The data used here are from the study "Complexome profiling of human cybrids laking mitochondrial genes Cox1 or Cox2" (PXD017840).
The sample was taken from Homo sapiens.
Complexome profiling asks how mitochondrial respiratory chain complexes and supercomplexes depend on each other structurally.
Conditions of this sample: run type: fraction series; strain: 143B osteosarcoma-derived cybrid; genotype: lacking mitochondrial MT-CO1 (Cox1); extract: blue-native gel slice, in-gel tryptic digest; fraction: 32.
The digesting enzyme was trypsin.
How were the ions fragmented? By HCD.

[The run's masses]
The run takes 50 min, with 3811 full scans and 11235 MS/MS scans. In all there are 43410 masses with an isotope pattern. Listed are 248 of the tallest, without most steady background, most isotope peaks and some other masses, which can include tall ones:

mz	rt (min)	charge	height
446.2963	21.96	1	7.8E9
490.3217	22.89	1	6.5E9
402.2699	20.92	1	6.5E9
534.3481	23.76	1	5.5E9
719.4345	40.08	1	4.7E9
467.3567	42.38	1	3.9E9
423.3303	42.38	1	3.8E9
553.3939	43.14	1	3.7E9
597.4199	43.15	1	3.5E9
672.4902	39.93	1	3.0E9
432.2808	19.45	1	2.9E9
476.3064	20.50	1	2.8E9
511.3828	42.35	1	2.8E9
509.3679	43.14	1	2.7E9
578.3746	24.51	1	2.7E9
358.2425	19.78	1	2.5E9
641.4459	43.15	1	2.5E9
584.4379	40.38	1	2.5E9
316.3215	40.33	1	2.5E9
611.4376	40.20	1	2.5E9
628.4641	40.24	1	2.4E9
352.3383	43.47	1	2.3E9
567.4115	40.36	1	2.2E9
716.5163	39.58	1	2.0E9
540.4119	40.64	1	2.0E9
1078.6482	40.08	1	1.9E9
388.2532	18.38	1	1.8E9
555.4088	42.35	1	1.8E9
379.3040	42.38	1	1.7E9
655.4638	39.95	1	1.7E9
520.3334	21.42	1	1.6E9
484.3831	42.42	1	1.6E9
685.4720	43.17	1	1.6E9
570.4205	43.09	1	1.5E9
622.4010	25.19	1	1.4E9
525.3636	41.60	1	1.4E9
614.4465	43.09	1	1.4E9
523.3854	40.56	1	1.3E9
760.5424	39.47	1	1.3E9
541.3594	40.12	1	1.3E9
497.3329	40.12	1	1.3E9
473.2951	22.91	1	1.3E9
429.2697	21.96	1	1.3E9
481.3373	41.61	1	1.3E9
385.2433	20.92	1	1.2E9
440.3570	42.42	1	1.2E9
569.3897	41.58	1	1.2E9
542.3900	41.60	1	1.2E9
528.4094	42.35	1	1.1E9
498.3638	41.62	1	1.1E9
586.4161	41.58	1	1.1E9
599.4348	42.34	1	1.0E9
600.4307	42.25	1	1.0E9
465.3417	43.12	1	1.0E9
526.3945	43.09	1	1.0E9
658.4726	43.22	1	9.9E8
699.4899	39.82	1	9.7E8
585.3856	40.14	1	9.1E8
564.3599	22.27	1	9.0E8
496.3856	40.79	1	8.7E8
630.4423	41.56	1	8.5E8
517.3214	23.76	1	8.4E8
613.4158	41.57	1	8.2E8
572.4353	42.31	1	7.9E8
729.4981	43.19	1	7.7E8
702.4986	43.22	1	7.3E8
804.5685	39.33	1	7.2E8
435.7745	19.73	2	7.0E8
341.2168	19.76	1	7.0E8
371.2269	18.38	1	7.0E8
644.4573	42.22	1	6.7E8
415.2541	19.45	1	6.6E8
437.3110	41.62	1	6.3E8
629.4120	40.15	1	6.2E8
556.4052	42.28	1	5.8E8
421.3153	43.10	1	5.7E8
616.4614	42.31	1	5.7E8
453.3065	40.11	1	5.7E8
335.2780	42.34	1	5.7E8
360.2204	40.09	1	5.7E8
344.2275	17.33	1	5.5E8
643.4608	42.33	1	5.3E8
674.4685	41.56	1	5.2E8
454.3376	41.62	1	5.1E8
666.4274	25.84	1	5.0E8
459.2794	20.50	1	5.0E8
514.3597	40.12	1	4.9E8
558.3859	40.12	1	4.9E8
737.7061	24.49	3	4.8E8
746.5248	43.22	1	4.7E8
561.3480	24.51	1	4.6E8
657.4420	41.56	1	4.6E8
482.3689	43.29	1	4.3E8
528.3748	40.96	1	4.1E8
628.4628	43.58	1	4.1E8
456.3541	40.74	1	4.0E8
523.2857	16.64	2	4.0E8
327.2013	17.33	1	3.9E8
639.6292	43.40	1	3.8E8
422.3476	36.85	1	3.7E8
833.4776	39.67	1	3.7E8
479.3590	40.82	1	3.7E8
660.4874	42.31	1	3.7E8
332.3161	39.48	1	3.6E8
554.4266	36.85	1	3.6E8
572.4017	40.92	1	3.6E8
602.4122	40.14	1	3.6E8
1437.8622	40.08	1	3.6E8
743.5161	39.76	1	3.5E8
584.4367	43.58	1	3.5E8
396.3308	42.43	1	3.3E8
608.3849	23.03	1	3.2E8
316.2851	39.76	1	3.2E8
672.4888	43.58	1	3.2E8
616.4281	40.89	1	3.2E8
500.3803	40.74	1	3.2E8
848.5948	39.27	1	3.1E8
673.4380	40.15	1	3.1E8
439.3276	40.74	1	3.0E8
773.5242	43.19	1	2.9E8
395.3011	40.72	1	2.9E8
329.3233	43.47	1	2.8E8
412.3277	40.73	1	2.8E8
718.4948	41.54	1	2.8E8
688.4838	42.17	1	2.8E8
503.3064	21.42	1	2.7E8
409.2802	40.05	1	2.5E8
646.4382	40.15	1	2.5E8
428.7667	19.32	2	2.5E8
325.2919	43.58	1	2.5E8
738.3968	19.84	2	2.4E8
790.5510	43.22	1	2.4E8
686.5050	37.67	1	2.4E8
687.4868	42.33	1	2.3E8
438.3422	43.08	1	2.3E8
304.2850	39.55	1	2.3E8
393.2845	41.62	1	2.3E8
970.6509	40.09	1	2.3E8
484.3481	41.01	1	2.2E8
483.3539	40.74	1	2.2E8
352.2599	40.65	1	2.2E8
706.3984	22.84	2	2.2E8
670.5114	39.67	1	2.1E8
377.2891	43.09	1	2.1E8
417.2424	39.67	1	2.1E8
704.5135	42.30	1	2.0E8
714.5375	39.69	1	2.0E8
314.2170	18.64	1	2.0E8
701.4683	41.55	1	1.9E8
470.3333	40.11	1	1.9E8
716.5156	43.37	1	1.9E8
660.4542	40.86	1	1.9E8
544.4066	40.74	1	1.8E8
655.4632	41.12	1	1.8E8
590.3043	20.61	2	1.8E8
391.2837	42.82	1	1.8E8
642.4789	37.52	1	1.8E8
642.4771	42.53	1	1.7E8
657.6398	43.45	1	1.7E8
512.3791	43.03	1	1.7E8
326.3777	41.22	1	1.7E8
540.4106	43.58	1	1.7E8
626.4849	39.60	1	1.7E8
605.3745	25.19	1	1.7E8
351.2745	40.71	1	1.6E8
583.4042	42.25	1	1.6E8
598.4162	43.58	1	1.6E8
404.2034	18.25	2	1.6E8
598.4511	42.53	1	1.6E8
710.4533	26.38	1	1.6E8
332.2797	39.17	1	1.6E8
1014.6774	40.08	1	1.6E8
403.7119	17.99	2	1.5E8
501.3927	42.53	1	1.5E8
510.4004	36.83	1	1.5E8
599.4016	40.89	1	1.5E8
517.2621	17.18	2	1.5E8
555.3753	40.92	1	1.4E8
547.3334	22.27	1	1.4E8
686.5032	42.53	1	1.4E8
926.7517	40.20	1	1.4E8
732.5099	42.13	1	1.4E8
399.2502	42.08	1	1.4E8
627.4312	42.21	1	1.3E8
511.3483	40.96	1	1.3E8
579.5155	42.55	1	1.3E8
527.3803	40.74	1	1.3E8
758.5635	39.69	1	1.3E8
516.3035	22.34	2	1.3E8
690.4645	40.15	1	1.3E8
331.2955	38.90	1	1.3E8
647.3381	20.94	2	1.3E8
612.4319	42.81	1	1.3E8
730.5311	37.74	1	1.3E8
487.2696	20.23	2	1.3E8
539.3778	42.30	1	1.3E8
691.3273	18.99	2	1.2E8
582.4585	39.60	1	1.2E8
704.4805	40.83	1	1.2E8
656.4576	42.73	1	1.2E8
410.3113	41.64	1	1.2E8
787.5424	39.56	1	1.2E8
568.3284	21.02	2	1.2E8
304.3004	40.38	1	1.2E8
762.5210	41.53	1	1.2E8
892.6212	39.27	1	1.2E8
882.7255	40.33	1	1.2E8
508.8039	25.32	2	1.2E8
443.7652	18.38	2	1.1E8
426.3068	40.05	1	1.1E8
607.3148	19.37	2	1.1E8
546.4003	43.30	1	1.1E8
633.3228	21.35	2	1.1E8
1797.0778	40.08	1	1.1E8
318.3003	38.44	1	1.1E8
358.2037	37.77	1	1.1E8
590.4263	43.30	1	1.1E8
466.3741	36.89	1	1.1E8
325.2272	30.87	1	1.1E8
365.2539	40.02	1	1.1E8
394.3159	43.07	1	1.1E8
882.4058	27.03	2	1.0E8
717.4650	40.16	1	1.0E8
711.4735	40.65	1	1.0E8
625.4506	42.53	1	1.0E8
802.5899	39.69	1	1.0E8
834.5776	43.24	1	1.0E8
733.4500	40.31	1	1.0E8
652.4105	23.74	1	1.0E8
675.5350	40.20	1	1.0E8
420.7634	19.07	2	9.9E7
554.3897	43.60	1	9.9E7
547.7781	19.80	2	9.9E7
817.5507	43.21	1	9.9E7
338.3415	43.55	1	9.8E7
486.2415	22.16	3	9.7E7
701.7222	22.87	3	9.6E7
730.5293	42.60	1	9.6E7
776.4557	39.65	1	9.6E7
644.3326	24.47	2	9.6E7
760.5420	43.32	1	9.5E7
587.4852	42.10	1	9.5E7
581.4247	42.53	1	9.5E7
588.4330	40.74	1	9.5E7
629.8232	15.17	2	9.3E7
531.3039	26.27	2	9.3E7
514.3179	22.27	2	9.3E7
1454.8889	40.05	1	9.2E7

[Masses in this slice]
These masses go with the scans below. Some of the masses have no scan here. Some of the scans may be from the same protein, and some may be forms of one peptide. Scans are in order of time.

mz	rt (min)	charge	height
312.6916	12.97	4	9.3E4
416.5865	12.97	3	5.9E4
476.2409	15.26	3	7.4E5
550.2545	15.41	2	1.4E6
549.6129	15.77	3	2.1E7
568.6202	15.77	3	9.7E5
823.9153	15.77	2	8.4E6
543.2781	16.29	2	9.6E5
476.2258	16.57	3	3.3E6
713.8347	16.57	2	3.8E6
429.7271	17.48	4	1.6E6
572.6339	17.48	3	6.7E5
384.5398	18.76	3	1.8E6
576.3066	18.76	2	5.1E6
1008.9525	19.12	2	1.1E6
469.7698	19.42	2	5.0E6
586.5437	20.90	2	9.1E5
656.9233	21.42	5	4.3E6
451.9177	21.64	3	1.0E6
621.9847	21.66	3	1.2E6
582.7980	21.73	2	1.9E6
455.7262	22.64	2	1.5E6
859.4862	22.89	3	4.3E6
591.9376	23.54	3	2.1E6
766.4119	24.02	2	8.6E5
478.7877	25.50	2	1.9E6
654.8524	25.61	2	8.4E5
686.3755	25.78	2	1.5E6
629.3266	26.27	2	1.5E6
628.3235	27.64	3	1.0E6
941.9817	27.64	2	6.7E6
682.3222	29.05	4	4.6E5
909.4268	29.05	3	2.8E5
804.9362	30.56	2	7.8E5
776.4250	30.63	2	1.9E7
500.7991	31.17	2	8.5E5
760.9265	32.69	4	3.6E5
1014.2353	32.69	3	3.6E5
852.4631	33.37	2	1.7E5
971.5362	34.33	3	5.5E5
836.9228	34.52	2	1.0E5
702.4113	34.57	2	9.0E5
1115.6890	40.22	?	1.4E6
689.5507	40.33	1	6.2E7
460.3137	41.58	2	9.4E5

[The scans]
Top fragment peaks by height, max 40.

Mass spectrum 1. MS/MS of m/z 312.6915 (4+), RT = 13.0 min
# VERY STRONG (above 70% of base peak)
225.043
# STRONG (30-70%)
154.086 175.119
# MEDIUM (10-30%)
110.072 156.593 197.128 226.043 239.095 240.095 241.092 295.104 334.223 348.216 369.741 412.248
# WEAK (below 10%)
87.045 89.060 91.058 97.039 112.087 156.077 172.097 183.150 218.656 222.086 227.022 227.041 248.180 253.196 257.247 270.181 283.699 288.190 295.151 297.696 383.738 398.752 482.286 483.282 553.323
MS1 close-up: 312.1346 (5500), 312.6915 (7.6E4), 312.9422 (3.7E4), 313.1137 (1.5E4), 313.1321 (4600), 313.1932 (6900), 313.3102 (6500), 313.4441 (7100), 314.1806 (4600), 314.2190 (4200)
Top candidate: RRPIATAGLHR [confident, 99%]
Labelled peaks: 110.072 is Imm-H, 112.087 is Imm-R-NH3, 156.593 is y2++, 175.119 is y1, 295.151 is y2-NH3, 297.696 is b5++, 348.216 is b6++, 383.738 is b7++, 412.248 is b8++, 482.286 is y4, 553.323 is y5

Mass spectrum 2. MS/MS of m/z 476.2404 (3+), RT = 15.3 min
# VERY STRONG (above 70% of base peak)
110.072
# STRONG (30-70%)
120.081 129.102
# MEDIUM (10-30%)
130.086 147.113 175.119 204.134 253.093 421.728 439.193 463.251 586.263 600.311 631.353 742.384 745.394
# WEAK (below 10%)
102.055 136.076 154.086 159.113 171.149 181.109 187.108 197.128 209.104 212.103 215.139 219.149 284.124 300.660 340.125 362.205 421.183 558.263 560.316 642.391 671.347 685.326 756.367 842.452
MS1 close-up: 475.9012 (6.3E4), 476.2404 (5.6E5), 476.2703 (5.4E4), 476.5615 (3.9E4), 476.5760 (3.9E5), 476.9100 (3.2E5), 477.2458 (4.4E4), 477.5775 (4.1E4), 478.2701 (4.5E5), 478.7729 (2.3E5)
Top candidate: HDSVFVAAHTSAGK [confident, 99%]
Labelled peaks: 110.072 is Imm-H, 120.081 is Imm-F, 129.102 is y1-H2O, 130.086 is y1-NH3, 147.113 is y1, 181.109 is int(AH-CO), 187.108 is y2-NH3, 204.134 is y2, 209.104 is int(AH), 253.093 is b2, 300.660 is y6++, 340.125 is b3, 362.205 is y4, 421.183 is b4-H2O, 439.193 is b4, 463.251 is y5, 586.263 is b5, 600.311 is y6, 671.347 is y7, 685.326 is b6, 742.384 is y8, 756.367 is b7

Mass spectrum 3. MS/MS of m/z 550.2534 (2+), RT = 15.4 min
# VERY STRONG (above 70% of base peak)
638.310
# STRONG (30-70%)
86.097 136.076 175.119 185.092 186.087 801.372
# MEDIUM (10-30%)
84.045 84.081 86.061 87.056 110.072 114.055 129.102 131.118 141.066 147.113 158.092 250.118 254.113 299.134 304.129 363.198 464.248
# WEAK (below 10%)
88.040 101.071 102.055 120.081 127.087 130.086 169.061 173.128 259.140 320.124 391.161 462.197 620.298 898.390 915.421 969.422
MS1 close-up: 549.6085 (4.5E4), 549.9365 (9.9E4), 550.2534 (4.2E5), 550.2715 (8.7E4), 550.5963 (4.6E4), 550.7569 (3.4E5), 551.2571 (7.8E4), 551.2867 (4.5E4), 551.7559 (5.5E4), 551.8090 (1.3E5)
Top candidate: [+42.0106]-AANYSSTSTR [confident, 99%]
Labelled peaks: 86.061 is a1, 87.056 is Imm-N, 114.055 is b1, 136.076 is Imm-Y, 158.092 is y1-NH3, 175.119 is y1, 185.092 is b2, 186.087 is int(AN), 259.140 is y2-NH3, 299.134 is b3, 363.198 is y3, 462.197 is b4, 464.248 is y4, 620.298 is y6-H2O, 638.310 is y6, 801.372 is y7, 898.390 is y8-NH3, 915.421 is y8, 969.422 is y9-NH3

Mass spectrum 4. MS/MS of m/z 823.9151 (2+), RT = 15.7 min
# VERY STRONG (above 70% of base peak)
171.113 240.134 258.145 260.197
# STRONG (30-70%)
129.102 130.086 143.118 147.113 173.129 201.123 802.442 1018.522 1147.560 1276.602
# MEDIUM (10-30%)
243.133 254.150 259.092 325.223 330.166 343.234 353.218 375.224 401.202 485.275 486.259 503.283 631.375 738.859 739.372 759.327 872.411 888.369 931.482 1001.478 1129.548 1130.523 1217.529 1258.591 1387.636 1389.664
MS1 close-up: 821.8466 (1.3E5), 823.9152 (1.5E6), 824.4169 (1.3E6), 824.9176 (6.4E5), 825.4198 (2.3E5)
Top candidate: VASLEESEGNKQDLK [confident, 99%]
Labelled peaks: 129.102 is y1-H2O, 130.086 is y1-NH3, 143.118 is a2, 147.113 is y1, 171.113 is b2, 173.129 is int(SL-CO), 201.123 is int(SL), 240.134 is b3-H2O, 243.133 is int(LE), 258.145 is b3, 259.092 is int(EE), 260.197 is y2, 330.166 is int(SLE), 353.218 is b4-H2O, 375.224 is y3, 401.202 is int(ASLE), 485.275 is y4-H2O, 486.259 is y4-NH3, 503.283 is y4, 631.375 is y5, 738.859 is y13++, 802.442 is y7, 931.482 is y8, 1018.522 is y9, 1129.548 is y10-H2O, 1130.523 is y10-NH3, 1147.560 is y10, 1258.591 is y11-H2O, 1276.602 is y11, 1387.636 is b13

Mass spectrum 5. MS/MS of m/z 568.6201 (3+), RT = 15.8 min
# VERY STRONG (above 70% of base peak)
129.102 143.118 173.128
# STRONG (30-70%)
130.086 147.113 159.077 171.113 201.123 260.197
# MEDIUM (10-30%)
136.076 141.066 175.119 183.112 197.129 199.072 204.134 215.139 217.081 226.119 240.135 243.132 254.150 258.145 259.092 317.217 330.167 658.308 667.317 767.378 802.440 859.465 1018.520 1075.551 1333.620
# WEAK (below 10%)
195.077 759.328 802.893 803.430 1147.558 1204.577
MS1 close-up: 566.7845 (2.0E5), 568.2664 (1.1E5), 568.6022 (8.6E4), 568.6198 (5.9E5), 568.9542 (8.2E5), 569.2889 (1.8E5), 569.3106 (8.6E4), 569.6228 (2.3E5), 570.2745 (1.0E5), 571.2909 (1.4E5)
Top candidate: VASLEESEGNKQD[+57.0215]LK [unlikely, 35%]; VASLEESEGNK[+57.0215]QDLK [unlikely, 20%]; VASLE[+57.0215]ESEGNKQDLK [unlikely, 5%]; none of these [possible, 40%]
Labelled peaks, taking the likeliest candidate: 129.102 is y1-H2O, 130.086 is y1-NH3, 141.066 is int(AS-H2O), 143.118 is a2, 147.113 is y1, 159.077 is int(AS), 171.113 is b2, 173.128 is int(SL-CO), 183.112 is int(SL-H2O), 199.072 is int(ES-H2O), 201.123 is int(SL), 215.139 is int(LE-CO), 217.081 is int(ES), 240.135 is b3-H2O, 243.132 is int(LE), 258.145 is b3, 259.092 is int(EE), 260.197 is y2, 330.167 is int(SLE), 658.308 is y11-H2O++, 667.317 is y11++, 767.378 is y13++, 802.440 is y6, 802.893 is y14++, 859.465 is y7, 1075.551 is y9, 1204.577 is y10, 1333.620 is y11

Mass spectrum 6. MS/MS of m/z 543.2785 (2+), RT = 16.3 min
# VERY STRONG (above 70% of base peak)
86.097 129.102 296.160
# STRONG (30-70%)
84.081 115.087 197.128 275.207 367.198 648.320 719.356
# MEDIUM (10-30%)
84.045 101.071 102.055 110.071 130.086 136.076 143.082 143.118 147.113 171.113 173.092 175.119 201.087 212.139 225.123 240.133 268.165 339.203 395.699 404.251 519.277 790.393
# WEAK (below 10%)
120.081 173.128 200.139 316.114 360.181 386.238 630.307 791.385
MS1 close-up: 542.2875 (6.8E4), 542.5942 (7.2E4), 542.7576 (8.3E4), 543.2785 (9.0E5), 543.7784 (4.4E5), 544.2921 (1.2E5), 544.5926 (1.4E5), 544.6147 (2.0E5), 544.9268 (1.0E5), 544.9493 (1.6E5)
Top candidate: [-17.0265]-QLAAAEDEKK [confident, 99%]
Labelled peaks: 84.045 is a1, 84.081 is Imm-K-NH3, 86.097 is Imm-L/I, 101.071 is Imm-Q, 102.055 is Imm-E, 115.087 is int(AA-CO), 129.102 is y1-H2O, 130.086 is y1-NH3, 143.082 is int(AA), 147.113 is y1, 173.092 is int(AE-CO), 197.128 is a2, 201.087 is int(AE), 225.123 is b2, 268.165 is a3, 275.207 is y2, 296.160 is b3, 316.114 is int(AED), 339.203 is a4, 360.181 is y6++, 367.198 is b4, 386.238 is y3-H2O, 395.699 is y7++, 404.251 is y3, 519.277 is y4, 630.307 is y5-H2O, 648.320 is y5, 719.356 is y6, 790.393 is y7

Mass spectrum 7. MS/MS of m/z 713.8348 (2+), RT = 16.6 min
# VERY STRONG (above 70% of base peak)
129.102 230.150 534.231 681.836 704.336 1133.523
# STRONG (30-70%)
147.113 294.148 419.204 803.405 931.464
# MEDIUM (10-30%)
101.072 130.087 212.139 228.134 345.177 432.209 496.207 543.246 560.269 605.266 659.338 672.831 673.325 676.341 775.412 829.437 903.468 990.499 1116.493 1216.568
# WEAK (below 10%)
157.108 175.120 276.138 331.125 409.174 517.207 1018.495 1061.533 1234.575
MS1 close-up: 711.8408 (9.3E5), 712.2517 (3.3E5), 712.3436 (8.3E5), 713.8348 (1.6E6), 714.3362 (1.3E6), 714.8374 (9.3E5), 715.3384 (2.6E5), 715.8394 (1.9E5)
Top candidate: RFDDAVVQSDM[+15.9949]K [confident, 99%]
Labelled peaks: 101.072 is Imm-Q, 129.102 is y1-H2O, 130.087 is y1-NH3, 147.113 is y1, 228.134 is int(VQ), 230.150 is y2-CH4SO, 276.138 is y2-H2O, 294.148 is y2, 331.125 is int(QSD), 345.177 is y3-CH4SO, 409.174 is y3, 419.204 is b3, 432.209 is y4-CH4SO, 496.207 is y4, 517.207 is b4-NH3, 534.231 is b4, 560.269 is y5-CH4SO, 605.266 is b5, 659.338 is y6-CH4SO, 676.341 is a6, 681.836 is p-CH4SO++, 704.336 is b6, 775.412 is a7, 803.405 is b7, 829.437 is y8-CH4SO, 903.468 is a8, 931.464 is b8, 990.499 is a9, 1018.495 is b9, 1116.493 is b10-NH3, 1133.523 is b10

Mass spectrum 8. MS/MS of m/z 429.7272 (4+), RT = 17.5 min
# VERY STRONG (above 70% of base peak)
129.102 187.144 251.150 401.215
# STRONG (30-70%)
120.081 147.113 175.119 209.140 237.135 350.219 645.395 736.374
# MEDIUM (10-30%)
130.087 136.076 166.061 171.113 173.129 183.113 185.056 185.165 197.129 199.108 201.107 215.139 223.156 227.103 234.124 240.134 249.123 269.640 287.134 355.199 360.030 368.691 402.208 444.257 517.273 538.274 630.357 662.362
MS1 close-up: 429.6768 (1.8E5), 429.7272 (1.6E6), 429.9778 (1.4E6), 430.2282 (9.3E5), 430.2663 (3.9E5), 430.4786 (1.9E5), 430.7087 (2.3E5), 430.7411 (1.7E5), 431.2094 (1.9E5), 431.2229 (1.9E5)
Top candidate: LHVPEKFEPTHPER [probable, 90%]
Labelled peaks: 120.081 is Imm-F, 171.113 is int(PT-CO), 175.119 is y1, 197.129 is int(VP), 199.108 is int(PT), 209.140 is int(HV-CO), 223.156 is a2, 227.103 is int(PE), 237.135 is int(HV), 251.150 is b2, 269.640 is y4++, 287.134 is y2-NH3, 350.219 is b3, 355.199 is int(PEK), 368.691 is y6++, 401.215 is y3, 538.274 is y4, 736.374 is y6

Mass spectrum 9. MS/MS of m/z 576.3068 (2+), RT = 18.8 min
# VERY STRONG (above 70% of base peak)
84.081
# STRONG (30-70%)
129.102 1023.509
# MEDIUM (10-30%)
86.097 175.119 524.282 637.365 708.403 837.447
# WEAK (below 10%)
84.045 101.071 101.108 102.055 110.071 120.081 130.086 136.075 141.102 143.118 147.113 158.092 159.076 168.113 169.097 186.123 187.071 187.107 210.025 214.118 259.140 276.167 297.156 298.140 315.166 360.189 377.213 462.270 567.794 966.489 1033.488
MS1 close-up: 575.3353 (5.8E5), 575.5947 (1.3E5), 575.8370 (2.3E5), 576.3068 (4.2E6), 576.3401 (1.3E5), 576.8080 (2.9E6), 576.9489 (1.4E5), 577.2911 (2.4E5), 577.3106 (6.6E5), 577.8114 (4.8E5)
Top candidate: KGEEALFTTR [confident, 99%]
Labelled peaks: 84.045 is Imm-E-H2O, 84.081 is Imm-K-NH3, 86.097 is Imm-L/I, 101.108 is a1, 102.055 is Imm-E, 120.081 is Imm-F, 158.092 is y1-NH3, 159.076 is int(GE-CO), 168.113 is b2-H2O, 169.097 is b2-NH3, 175.119 is y1, 186.123 is b2, 187.071 is int(GE), 259.140 is y2-NH3, 276.167 is y2, 297.156 is b3-H2O, 298.140 is b3-NH3, 315.166 is b3, 360.189 is y3-NH3, 377.213 is y3, 524.282 is y4, 567.794 is p-NH3++, 637.365 is y5, 708.403 is y6, 837.447 is y7, 966.489 is y8, 1023.509 is y9

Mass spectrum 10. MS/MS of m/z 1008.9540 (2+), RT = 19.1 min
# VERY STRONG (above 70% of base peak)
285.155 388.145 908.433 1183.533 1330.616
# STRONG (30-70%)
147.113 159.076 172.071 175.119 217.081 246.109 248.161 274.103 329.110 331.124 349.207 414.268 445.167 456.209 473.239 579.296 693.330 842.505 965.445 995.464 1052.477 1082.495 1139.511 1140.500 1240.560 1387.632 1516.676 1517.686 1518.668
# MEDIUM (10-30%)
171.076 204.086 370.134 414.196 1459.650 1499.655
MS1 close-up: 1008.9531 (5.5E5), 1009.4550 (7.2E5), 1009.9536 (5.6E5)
Top candidate: SENGLE[+57.0215]FTSSGSANTETTK [possible, 50%]; SE[+57.0215]NGLEFTSSGSANTETTK [unlikely, 10%]; [+57.0215]-SENGLEFTSSGSANTETTK [unlikely, 5%]; none of these [unlikely, 35%]
Labelled peaks, taking the likeliest candidate: 147.113 is y1, 159.076 is int(SA), 172.071 is int(NG), 217.081 is b2, 248.161 is y2, 285.155 is int(NGL), 331.124 is b3, 349.207 is y3, 370.134 is b4-H2O, 388.145 is b4, 414.196 is int(ENGL), 579.296 is y5, 908.433 is y9, 965.445 is y18++, 995.464 is y10, 1082.495 is y11, 1183.533 is y12, 1330.616 is y13, 1499.655 is y14-NH3, 1516.676 is y14, 1517.686 is y14 isotope

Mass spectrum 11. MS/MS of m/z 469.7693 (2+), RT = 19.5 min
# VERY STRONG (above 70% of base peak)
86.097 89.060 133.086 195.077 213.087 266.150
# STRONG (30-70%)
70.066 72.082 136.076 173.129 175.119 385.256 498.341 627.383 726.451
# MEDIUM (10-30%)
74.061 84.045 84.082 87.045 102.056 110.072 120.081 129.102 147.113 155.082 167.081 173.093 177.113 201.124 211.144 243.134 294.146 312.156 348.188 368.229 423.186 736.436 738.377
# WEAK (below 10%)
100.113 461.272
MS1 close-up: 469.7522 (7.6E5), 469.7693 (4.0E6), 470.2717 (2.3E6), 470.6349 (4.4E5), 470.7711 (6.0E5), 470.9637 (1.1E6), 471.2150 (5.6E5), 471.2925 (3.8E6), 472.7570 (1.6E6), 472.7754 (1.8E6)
Top candidate: DPLDLPLR [probable, 95%]
Labelled peaks: 70.066 is Imm-P, 86.097 is Imm-L/I, 175.119 is y1, 195.077 is b2-H2O, 211.144 is int(PL), 213.087 is b2, 368.229 is y3-NH3, 385.256 is y3, 423.186 is b4-H2O, 498.341 is y4, 726.451 is y6

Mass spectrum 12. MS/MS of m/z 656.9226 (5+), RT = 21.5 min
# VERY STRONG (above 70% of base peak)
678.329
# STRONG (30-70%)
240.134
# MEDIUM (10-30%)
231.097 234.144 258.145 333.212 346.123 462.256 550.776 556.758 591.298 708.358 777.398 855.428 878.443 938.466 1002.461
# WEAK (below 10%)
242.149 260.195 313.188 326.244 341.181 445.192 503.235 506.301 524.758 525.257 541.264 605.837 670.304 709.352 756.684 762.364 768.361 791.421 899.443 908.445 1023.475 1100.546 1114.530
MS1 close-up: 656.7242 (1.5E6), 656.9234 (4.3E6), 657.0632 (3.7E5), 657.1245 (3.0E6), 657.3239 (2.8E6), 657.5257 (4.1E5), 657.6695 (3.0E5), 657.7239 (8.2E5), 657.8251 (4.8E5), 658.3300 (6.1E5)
Top candidate: unassigned

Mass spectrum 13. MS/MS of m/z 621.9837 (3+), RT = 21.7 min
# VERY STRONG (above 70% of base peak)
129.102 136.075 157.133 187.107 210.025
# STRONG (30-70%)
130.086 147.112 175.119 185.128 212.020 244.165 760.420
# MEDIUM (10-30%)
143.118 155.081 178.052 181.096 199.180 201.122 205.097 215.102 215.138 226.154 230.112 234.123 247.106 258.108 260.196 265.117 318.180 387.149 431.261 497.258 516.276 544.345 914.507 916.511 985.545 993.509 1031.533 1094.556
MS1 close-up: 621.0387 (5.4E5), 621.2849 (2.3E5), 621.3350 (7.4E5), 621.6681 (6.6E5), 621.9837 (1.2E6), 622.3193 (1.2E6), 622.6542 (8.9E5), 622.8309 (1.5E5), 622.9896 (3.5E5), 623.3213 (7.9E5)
Top candidate: FGQGIHHAAGQVGKEAEK [unlikely, 20%]; [+57.0215]-ALFGLYMSASHIASNPK [unlikely, 15%]; ALFGLYMSASH[+57.0215]IASNPK [unlikely, 15%]; none of these [possible, 50%]
Labelled peaks, taking the likeliest candidate: 129.102 is y1-H2O, 130.086 is y1-NH3, 147.112 is y1, 205.097 is b2, 230.112 is y4-NH3++, 760.420 is y7

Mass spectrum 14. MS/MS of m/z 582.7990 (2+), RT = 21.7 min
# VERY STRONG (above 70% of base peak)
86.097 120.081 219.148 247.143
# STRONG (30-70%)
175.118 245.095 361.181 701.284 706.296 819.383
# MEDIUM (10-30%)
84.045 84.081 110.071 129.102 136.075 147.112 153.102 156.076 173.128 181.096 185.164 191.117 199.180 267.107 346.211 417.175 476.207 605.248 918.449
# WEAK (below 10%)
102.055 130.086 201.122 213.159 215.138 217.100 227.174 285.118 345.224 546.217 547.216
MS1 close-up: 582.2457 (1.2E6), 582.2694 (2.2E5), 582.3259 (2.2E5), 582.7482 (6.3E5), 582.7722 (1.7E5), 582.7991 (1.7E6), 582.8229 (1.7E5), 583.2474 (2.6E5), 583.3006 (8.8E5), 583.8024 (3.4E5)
Top candidate: VFVLTEN[+0.9840]GER [confident, 99%]
Labelled peaks: 84.045 is Imm-E-H2O, 86.097 is Imm-L/I, 102.055 is Imm-E, 120.081 is Imm-F, 175.118 is y1, 185.164 is int(VL-CO), 213.159 is int(VL), 215.138 is int(LT), 219.148 is a2, 247.143 is b2, 346.211 is b3, 361.181 is y3, 476.207 is y4, 605.248 is y5, 706.296 is y6, 819.383 is y7, 918.449 is y8

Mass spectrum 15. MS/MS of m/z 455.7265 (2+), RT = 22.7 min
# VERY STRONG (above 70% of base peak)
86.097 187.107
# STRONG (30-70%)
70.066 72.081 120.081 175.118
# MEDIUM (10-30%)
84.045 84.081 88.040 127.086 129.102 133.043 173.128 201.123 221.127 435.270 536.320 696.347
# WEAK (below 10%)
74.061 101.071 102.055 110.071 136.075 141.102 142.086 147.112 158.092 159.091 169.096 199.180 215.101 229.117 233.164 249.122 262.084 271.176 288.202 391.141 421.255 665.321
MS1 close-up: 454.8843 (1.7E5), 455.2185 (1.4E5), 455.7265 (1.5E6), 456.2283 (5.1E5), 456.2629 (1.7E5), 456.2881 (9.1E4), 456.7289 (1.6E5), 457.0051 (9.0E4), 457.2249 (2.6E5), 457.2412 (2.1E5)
Top candidate: DVC[+57.0215]TFLR [confident, 99%]
Labelled peaks: 72.081 is Imm-V, 74.061 is Imm-T, 86.097 is Imm-L/I, 88.040 is a1, 120.081 is Imm-F, 133.043 is Imm-C(cam), 158.092 is y1-NH3, 175.118 is y1, 187.107 is a2, 215.101 is b2, 221.127 is int(TF-CO), 249.122 is int(TF), 262.084 is int(C[+57.0215]T), 271.176 is y2-NH3, 288.202 is y2, 435.270 is y3, 536.320 is y4, 696.347 is y5

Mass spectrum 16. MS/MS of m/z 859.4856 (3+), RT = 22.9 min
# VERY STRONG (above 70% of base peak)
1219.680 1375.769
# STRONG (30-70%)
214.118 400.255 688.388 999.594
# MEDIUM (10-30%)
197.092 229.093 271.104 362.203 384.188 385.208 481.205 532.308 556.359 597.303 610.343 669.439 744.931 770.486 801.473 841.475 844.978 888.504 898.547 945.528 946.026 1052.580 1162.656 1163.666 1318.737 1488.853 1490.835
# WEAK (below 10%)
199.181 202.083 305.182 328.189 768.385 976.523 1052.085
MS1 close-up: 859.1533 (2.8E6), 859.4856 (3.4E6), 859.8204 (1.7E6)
Top candidate: not identified

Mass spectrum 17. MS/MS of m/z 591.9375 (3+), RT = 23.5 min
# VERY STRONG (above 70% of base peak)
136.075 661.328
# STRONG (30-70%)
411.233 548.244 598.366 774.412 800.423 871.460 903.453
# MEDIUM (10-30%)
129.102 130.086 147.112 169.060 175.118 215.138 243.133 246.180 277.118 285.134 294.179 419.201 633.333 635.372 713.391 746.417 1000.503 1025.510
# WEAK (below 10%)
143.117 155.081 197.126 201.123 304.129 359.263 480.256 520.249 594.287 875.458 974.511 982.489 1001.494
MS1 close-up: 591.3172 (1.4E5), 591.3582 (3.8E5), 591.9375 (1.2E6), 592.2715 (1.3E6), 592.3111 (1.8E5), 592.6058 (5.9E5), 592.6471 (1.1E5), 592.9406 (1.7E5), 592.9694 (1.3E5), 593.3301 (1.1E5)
Top candidate: EGYDFHSSSEFEIVK [probable, 90%]
Labelled peaks: 129.102 is y1-H2O, 130.086 is y1-NH3, 136.075 is Imm-Y, 147.112 is y1, 169.060 is b2-H2O, 246.180 is y2, 359.263 is y3, 635.372 is y5, 1025.510 is y9

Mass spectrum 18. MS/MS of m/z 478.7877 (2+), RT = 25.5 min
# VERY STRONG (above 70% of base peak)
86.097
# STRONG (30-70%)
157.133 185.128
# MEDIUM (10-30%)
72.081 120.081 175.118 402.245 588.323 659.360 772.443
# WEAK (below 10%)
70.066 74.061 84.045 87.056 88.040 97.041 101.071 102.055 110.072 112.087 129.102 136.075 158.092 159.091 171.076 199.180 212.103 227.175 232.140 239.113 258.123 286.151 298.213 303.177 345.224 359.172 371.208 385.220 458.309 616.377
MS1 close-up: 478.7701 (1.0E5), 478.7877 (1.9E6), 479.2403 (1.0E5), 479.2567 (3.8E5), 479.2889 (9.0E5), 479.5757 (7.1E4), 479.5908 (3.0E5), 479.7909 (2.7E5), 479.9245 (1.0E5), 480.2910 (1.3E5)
Top candidate: ALLAWVQR [confident, 99%]
Labelled peaks: 72.081 is Imm-V, 84.045 is Imm-Q-NH3, 86.097 is Imm-L/I, 101.071 is Imm-Q, 112.087 is Imm-R-NH3, 157.133 is a2, 158.092 is y1-NH3, 159.091 is Imm-W, 175.118 is y1, 185.128 is b2, 199.180 is int(LL-CO), 227.175 is int(LL), 258.123 is int(AW), 286.151 is y2-NH3, 298.213 is b3, 303.177 is y2, 371.208 is int(LAW), 385.220 is y3-NH3, 402.245 is y3, 588.323 is y4, 659.360 is y5, 772.443 is y6

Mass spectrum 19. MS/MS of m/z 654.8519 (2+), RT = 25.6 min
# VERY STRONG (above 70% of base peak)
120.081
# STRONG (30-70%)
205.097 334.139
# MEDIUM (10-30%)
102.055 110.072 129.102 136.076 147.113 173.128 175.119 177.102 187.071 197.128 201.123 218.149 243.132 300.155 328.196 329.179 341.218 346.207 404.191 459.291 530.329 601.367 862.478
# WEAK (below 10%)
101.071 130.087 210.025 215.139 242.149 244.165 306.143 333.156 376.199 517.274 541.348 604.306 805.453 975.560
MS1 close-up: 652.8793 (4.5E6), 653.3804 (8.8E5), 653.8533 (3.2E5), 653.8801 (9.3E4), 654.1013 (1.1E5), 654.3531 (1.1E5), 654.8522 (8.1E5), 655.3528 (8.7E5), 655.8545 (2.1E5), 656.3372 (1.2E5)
Top candidate: FGELGGFAAIQAK [confident, 99%]
Labelled peaks: 101.071 is Imm-Q, 102.055 is Imm-E, 120.081 is Imm-F, 129.102 is y1-H2O, 130.087 is y1-NH3, 147.113 is y1, 177.102 is a2, 187.071 is int(GE), 201.123 is y2-NH3, 205.097 is b2, 215.139 is int(EL-CO), 218.149 is y2, 242.149 is int(IQ), 243.132 is int(EL), 300.155 is int(GEL), 306.143 is a3, 328.196 is y3-H2O, 329.179 is y3-NH3, 333.156 is int(GGFA), 334.139 is b3, 346.207 is y3, 459.291 is y4, 530.329 is y5, 601.367 is y6, 805.453 is y8, 862.478 is y9, 975.560 is y10

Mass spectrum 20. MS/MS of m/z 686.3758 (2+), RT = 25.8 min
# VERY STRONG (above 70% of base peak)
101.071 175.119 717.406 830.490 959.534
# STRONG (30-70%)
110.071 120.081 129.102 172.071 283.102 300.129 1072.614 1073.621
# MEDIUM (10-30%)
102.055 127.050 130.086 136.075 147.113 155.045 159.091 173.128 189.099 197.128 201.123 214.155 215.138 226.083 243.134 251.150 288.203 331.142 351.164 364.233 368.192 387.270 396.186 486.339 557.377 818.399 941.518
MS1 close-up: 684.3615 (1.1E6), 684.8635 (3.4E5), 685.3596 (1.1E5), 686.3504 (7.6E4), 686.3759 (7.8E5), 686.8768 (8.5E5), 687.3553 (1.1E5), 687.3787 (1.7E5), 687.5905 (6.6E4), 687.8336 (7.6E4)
Top candidate: GNQLEIC[+57.0215]AVVLR [confident, 99%]
Labelled peaks: 101.071 is Imm-Q, 102.055 is Imm-E, 155.045 is b2-NH3, 172.071 is b2, 175.119 is y1, 215.138 is int(LE-CO), 243.134 is int(LE), 283.102 is b3-NH3, 288.203 is y2, 300.129 is b3, 331.142 is int(C[+57.0215]AV), 387.270 is y3, 396.186 is b4-NH3, 486.339 is y4, 557.377 is y5, 717.406 is y6, 830.490 is y7, 941.518 is y8-H2O, 959.534 is y8, 1072.614 is y9, 1073.621 is y9 isotope

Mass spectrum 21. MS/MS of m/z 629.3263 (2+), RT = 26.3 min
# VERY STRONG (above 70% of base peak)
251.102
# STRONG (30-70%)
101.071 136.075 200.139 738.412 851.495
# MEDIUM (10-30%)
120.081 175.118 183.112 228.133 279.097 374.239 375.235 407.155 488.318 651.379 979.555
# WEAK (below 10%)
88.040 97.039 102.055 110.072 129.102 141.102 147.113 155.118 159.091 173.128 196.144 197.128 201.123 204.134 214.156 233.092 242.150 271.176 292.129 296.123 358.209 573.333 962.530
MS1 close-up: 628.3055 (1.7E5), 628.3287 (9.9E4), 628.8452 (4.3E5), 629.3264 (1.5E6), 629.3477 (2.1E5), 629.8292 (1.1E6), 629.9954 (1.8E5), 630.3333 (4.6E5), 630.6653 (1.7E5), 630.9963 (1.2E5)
Top candidate: DYQLSYLSLR [confident, 99%]
Labelled peaks: 88.040 is a1, 101.071 is Imm-Q, 136.075 is Imm-Y, 173.128 is int(LS-CO), 175.118 is y1, 183.112 is int(LS-H2O), 201.123 is int(LS), 214.156 is int(QL-CO), 242.150 is int(QL), 251.102 is a2, 271.176 is y2-NH3, 279.097 is b2, 292.129 is int(YQ), 358.209 is y3-NH3, 375.235 is y3, 407.155 is b3, 488.318 is y4, 651.379 is y5, 738.412 is y6, 851.495 is y7, 962.530 is y8-NH3, 979.555 is y8

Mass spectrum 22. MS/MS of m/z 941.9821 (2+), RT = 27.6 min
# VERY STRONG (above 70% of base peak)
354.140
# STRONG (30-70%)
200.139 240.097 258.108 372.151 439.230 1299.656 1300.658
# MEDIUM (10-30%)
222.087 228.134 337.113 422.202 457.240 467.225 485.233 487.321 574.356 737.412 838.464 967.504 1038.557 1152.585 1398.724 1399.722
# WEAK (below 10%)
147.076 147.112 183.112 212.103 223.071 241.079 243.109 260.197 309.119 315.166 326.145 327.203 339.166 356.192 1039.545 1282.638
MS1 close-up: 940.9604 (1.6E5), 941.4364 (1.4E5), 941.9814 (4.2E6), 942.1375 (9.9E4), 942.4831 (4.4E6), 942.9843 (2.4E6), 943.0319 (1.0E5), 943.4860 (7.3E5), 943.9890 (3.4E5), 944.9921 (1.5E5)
Top candidate: EQNIVFNAETYSNLIK [confident, 99%]
Labelled peaks: 147.112 is y1, 200.139 is int(NI-CO), 228.134 is int(NI), 240.097 is b2-H2O, 241.079 is b2-NH3, 243.109 is int(QN), 258.108 is b2, 260.197 is y2, 315.166 is int(SNL), 327.203 is int(NIV), 354.140 is b3-H2O, 356.192 is int(QNI), 372.151 is b3, 457.240 is a4, 467.225 is b4-H2O, 485.233 is b4, 487.321 is y4, 574.356 is y5, 737.412 is y6, 838.464 is y7, 967.504 is y8, 1152.585 is y10, 1282.638 is y11-NH3, 1299.656 is y11, 1300.658 is y11 isotope, 1398.724 is y12, 1399.722 is y12 isotope

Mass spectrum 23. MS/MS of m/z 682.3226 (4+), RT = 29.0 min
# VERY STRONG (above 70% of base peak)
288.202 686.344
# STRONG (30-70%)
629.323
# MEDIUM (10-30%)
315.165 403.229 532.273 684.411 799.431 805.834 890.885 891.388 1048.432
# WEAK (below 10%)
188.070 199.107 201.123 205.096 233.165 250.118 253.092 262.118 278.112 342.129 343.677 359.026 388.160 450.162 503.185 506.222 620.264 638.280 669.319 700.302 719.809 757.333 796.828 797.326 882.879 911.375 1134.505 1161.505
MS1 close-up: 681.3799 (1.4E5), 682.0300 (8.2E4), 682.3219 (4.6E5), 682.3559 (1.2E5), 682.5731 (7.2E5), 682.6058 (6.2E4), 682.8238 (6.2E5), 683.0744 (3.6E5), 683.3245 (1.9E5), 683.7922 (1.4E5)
Top candidate: YSHDFNFHINYGDLGFLGPEDLR [confident, 99%]
Labelled peaks: 205.096 is int(GF), 250.118 is int(NY-CO), 253.092 is int(HD), 262.118 is int(FN), 278.112 is int(NY), 288.202 is y2, 315.165 is y5++, 342.129 is int(PED), 343.677 is y6++, 388.160 is b3, 403.229 is y3, 450.162 is int(NYGD), 503.185 is b4, 532.273 is y4, 629.323 is y5, 638.280 is b10++, 669.319 is y6-NH3, 686.344 is y6, 719.809 is b11++, 796.828 is b13-H2O++, 797.326 is b13-NH3++, 799.431 is y7, 805.834 is b13++, 890.885 is b15++, 891.388 is b15++ isotope, 1048.432 is b8, 1161.505 is b9

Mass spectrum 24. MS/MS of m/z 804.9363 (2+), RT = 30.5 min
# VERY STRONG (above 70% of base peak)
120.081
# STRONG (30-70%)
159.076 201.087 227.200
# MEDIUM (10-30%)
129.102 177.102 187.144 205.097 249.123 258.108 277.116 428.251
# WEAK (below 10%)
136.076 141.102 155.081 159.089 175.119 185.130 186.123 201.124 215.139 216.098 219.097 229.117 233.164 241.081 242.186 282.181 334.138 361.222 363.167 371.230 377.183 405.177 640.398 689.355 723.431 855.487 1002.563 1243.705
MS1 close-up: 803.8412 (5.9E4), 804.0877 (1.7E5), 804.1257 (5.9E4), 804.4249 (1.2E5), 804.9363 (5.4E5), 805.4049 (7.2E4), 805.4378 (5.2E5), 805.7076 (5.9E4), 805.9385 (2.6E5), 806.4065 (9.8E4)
Top candidate: [+57.0215]-LKEIVTNFLAGFEA [unlikely, 35%]; LKE[+57.0215]IVTNFLAGFEA [unlikely, 30%]; none of these [unlikely, 35%]
Labelled peaks, taking the likeliest candidate: 120.081 is Imm-F, 177.102 is int(GF-CO), 185.130 is int(LA), 201.087 is y2-H2O, 201.124 is int(VT), 205.097 is int(GF), 216.098 is int(TN), 219.097 is y2, 249.123 is int(FE-CO), 277.116 is int(FE), 282.181 is b2-NH3, 334.138 is int(GFE), 363.167 is int(TNF), 371.230 is int(KEI), 405.177 is y4-H2O, 428.251 is b3, 640.398 is b5, 723.431 is b6-H2O, 855.487 is b7, 1002.563 is b8, 1243.705 is b11

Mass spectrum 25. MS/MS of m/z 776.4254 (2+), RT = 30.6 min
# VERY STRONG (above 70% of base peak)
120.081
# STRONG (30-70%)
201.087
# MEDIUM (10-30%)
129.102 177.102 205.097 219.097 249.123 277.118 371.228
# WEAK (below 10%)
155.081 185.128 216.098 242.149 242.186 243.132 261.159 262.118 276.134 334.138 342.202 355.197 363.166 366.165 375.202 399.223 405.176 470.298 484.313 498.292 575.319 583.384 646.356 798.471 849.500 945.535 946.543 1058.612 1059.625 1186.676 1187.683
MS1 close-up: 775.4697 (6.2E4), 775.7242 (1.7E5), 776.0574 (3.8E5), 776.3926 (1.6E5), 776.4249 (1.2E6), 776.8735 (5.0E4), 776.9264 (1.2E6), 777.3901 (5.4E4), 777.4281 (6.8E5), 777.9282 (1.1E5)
Top candidate: LKEIVTNFLAGFEA [confident, 99%]
Labelled peaks: 120.081 is Imm-F, 177.102 is int(GF-CO), 185.128 is int(LA), 201.087 is y2-H2O, 205.097 is int(GF), 216.098 is int(TN), 219.097 is y2, 242.149 is int(LAG), 242.186 is b2, 243.132 is int(EI), 249.123 is int(FE-CO), 261.159 is int(FL), 262.118 is int(NF), 276.134 is int(AGF), 277.118 is int(FE), 334.138 is int(GFE), 342.202 is int(EIV), 363.166 is int(TNF), 366.165 is y3, 371.228 is b3, 375.202 is int(NFL), 405.176 is y4-H2O, 470.298 is int(KEIV), 484.313 is b4, 583.384 is b5, 798.471 is b7, 945.535 is b8, 946.543 is b8 isotope, 1058.612 is b9, 1186.676 is b11, 1187.683 is b11 isotope

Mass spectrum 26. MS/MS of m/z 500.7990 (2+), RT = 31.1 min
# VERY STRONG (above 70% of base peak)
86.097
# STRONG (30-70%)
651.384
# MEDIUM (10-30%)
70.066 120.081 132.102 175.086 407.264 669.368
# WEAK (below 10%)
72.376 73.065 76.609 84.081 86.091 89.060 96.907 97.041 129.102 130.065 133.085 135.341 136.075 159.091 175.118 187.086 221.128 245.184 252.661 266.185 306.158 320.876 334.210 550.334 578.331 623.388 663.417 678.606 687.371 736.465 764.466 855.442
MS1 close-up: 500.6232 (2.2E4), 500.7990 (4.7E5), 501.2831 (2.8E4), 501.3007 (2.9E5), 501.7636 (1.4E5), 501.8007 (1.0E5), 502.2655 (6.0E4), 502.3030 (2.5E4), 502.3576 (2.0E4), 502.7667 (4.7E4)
Top candidate: none found

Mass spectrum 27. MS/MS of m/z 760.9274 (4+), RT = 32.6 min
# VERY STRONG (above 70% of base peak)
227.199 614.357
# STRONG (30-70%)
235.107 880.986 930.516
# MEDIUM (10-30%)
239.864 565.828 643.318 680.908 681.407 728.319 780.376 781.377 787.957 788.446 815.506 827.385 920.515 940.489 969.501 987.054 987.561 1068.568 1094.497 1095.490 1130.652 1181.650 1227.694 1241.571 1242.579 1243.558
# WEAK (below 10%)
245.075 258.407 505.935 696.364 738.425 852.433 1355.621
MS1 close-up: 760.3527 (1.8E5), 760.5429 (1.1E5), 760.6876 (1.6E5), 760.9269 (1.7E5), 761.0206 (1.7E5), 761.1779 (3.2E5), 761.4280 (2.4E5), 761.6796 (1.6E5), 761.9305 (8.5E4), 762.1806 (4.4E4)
Top candidate: KIPTGAEASNVLVGEVDFLERPIIAFVR [probable, 90%]
Labelled peaks: 680.908 is y11++, 681.407 is y11++ isotope, 738.425 is y12++, 787.957 is y13++, 815.506 is y7, 880.986 is y15++, 930.516 is y16++, 969.501 is b10, 987.054 is y17++, 987.561 is y17++ isotope, 1068.568 is b11, 1181.650 is b12

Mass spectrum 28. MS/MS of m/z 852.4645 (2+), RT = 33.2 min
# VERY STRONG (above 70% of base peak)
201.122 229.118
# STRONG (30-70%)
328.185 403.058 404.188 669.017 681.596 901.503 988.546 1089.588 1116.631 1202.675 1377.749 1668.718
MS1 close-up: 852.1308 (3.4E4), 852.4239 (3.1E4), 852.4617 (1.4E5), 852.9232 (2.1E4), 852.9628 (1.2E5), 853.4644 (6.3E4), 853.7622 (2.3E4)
Top candidate: DLVSSLTSGLLTIGD[+57.0215]R [possible, 40%]; none of these [possible, 60%]
Labelled peaks: 201.122 is a2, 229.118 is b2, 328.185 is b3, 404.188 is y3, 901.503 is y8, 988.546 is y9, 1089.588 is y10, 1202.675 is y11

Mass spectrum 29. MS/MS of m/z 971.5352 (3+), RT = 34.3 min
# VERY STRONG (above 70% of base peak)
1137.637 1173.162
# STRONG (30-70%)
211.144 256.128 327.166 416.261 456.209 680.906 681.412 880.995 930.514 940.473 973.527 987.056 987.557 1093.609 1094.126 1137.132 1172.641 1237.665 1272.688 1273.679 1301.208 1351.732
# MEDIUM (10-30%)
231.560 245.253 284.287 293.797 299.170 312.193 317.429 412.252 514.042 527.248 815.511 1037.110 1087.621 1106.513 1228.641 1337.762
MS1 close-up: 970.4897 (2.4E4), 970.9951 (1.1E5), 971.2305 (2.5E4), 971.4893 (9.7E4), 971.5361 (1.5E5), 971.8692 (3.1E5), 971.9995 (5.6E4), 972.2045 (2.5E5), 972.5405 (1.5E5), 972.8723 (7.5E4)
Against scan 27, the neutral mass is about 128.10 Da lighter. Recurring here: scan 27's y7, y11++, y15++, y16++ and y17++. Moved by the same mass: scan 27's b11 to 940.473 (b10 here).
Top candidate: IPTGAEASNVLVGEVDFLERPIIAFVR [probable, 90%]
Labelled peaks: 211.144 is b2, 256.128 is int(PTG), 312.193 is b3, 327.166 is int(PTGA), 456.209 is int(PTGAE), 527.248 is int(PTGAEA), 680.906 is y11++, 681.412 is y11++ isotope, 815.511 is y7, 880.995 is y15++, 930.514 is y16++, 940.473 is b10, 987.056 is y17++, 987.557 is y17++ isotope, 1093.609 is y19++, 1137.132 is y20++, 1137.637 is y20++ isotope, 1172.641 is y21++, 1228.641 is y22-NH3++, 1237.665 is b24-H2O++, 1272.688 is y23++, 1301.208 is y24++, 1351.732 is y25++

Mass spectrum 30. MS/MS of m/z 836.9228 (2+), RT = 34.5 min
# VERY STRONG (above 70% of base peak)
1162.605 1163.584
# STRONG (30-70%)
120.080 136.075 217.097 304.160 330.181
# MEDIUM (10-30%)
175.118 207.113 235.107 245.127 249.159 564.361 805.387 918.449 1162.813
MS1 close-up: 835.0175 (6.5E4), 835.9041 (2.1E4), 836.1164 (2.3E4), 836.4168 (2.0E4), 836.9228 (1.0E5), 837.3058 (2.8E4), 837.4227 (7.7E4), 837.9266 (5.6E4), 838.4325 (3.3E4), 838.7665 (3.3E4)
Top candidate: FSLYPFLC[+57.0215]LLDER [probable, 90%]
Labelled peaks: 120.080 is Imm-F, 136.075 is Imm-Y, 175.118 is y1, 207.113 is a2, 217.097 is b2-H2O, 235.107 is b2, 245.127 is int(PF), 304.160 is y2, 330.181 is b3-H2O, 805.387 is y6, 1162.605 is y9

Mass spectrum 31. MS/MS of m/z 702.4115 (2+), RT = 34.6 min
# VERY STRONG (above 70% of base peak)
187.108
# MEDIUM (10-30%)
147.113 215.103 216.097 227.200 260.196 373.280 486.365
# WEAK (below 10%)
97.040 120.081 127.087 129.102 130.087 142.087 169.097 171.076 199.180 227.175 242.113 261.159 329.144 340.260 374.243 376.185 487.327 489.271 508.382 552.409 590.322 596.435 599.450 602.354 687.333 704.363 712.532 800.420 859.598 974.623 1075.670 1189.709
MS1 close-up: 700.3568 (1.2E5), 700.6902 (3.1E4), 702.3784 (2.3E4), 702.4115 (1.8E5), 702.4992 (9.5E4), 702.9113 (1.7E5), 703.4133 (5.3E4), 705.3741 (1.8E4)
Top candidate: DVNTDFLLILLK [confident, 99%]
Labelled peaks: 120.081 is Imm-F, 129.102 is y1-H2O, 130.087 is y1-NH3, 147.113 is y1, 187.108 is a2, 199.180 is int(LL-CO), 215.103 is b2, 216.097 is int(NT), 227.175 is int(LL), 260.196 is y2, 261.159 is int(FL), 329.144 is b3, 340.260 is int(LLI), 373.280 is y3, 374.243 is int(FLL), 376.185 is int(DFL), 486.365 is y4, 487.327 is int(FLLI), 489.271 is int(DFLL), 599.450 is y5, 712.532 is y6, 859.598 is y7, 974.623 is y8, 1075.670 is y9, 1189.709 is y10

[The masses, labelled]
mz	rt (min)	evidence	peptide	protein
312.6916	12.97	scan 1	RRPIATAGLHR	NDUFC2 (or a close relative)
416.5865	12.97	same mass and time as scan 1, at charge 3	RRPIATAGLHR	NDUFC2 (or a close relative)
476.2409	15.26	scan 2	HDSVFVAAHTSAGK	SKIC2
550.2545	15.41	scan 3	[+42.0106]-AANYSSTSTR	TMEM43
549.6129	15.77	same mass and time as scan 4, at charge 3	VASLEESEGNKQDLK	CKAP4
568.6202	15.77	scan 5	VASLEESEGNKQD[+57.0215]LK (only a guess)	CKAP4, if the peptide is right
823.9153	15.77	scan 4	VASLEESEGNKQDLK	CKAP4
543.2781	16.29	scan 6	[-17.0265]-QLAAAEDEKK	BICD2 (or a close relative)
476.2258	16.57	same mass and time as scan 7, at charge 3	RFDDAVVQSDM[+15.9949]K	HSPA8
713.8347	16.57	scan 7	RFDDAVVQSDM[+15.9949]K	HSPA8
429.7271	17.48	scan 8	LHVPEKFEPTHPER	SLC4A7
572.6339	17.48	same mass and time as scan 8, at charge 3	LHVPEKFEPTHPER	SLC4A7
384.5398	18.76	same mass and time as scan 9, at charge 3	KGEEALFTTR	SEC62
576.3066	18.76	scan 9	KGEEALFTTR	SEC62
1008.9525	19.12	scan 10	SENGLE[+57.0215]FTSSGSANTETTK (only a guess)	VDAC1, if the peptide is right
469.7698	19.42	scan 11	DPLDLPLR	SKIC2
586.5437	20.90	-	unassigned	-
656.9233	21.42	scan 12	unassigned	-
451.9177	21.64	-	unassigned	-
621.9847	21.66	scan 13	FGQGIHHAAGQVGKEAEK (only a guess)	-
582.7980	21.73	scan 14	VFVLTEN[+0.9840]GER	CLMN
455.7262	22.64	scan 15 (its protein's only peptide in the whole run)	DVC[+57.0215]TFLR	CYC1 (rests on one peptide)
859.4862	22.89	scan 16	unassigned	-
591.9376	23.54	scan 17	EGYDFHSSSEFEIVK	ACTR1A
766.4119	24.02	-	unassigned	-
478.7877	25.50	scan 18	ALLAWVQR	CLMN
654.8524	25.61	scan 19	FGELGGFAAIQAK	USP24
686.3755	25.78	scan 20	GNQLEIC[+57.0215]AVVLR	MRPS24
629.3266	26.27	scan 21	DYQLSYLSLR	SLC4A7
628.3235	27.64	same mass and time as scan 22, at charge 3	EQNIVFNAETYSNLIK	LRPPRC
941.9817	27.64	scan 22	EQNIVFNAETYSNLIK	LRPPRC
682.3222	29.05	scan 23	YSHDFNFHINYGDLGFLGPEDLR	HYOU1
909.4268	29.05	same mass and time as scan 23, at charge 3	YSHDFNFHINYGDLGFLGPEDLR	HYOU1
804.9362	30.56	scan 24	[+57.0215]-LKEIVTNFLAGFEA (only a guess)	ATP5F1A, if the peptide is right
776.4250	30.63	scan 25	LKEIVTNFLAGFEA	ATP5F1A
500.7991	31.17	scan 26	unassigned	-
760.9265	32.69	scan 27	KIPTGAEASNVLVGEVDFLERPIIAFVR	SLC4A7
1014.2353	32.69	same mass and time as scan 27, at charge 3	KIPTGAEASNVLVGEVDFLERPIIAFVR	SLC4A7
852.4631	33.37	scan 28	DLVSSLTSGLLTIGD[+57.0215]R (only a guess)	ACLY, if the peptide is right
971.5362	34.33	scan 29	IPTGAEASNVLVGEVDFLERPIIAFVR	SLC4A7
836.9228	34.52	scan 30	FSLYPFLC[+57.0215]LLDER	POLRMT
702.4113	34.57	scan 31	DVNTDFLLILLK	DHX30
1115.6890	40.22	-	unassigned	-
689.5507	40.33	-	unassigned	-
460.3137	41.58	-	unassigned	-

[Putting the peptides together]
- Scans 2 and 11: 2 peptides of Superkiller complex protein 2 (SKIC2, Q15477). These scans cover residues 13-20 and 325-338 of its 1246 residues.
- Scans 8, 21, 27 and 29: 4 peptides of Sodium bicarbonate cotransporter 3 (SLC4A7, Q9Y6M7). These scans cover residues 421-448, 684-693 and 885-898 of its 1214 residues.
- Scans 14 and 18: 2 peptides of Calmin (CLMN, Q96JQ2). These scans cover residues 192-199 and 325-334 of its 1002 residues.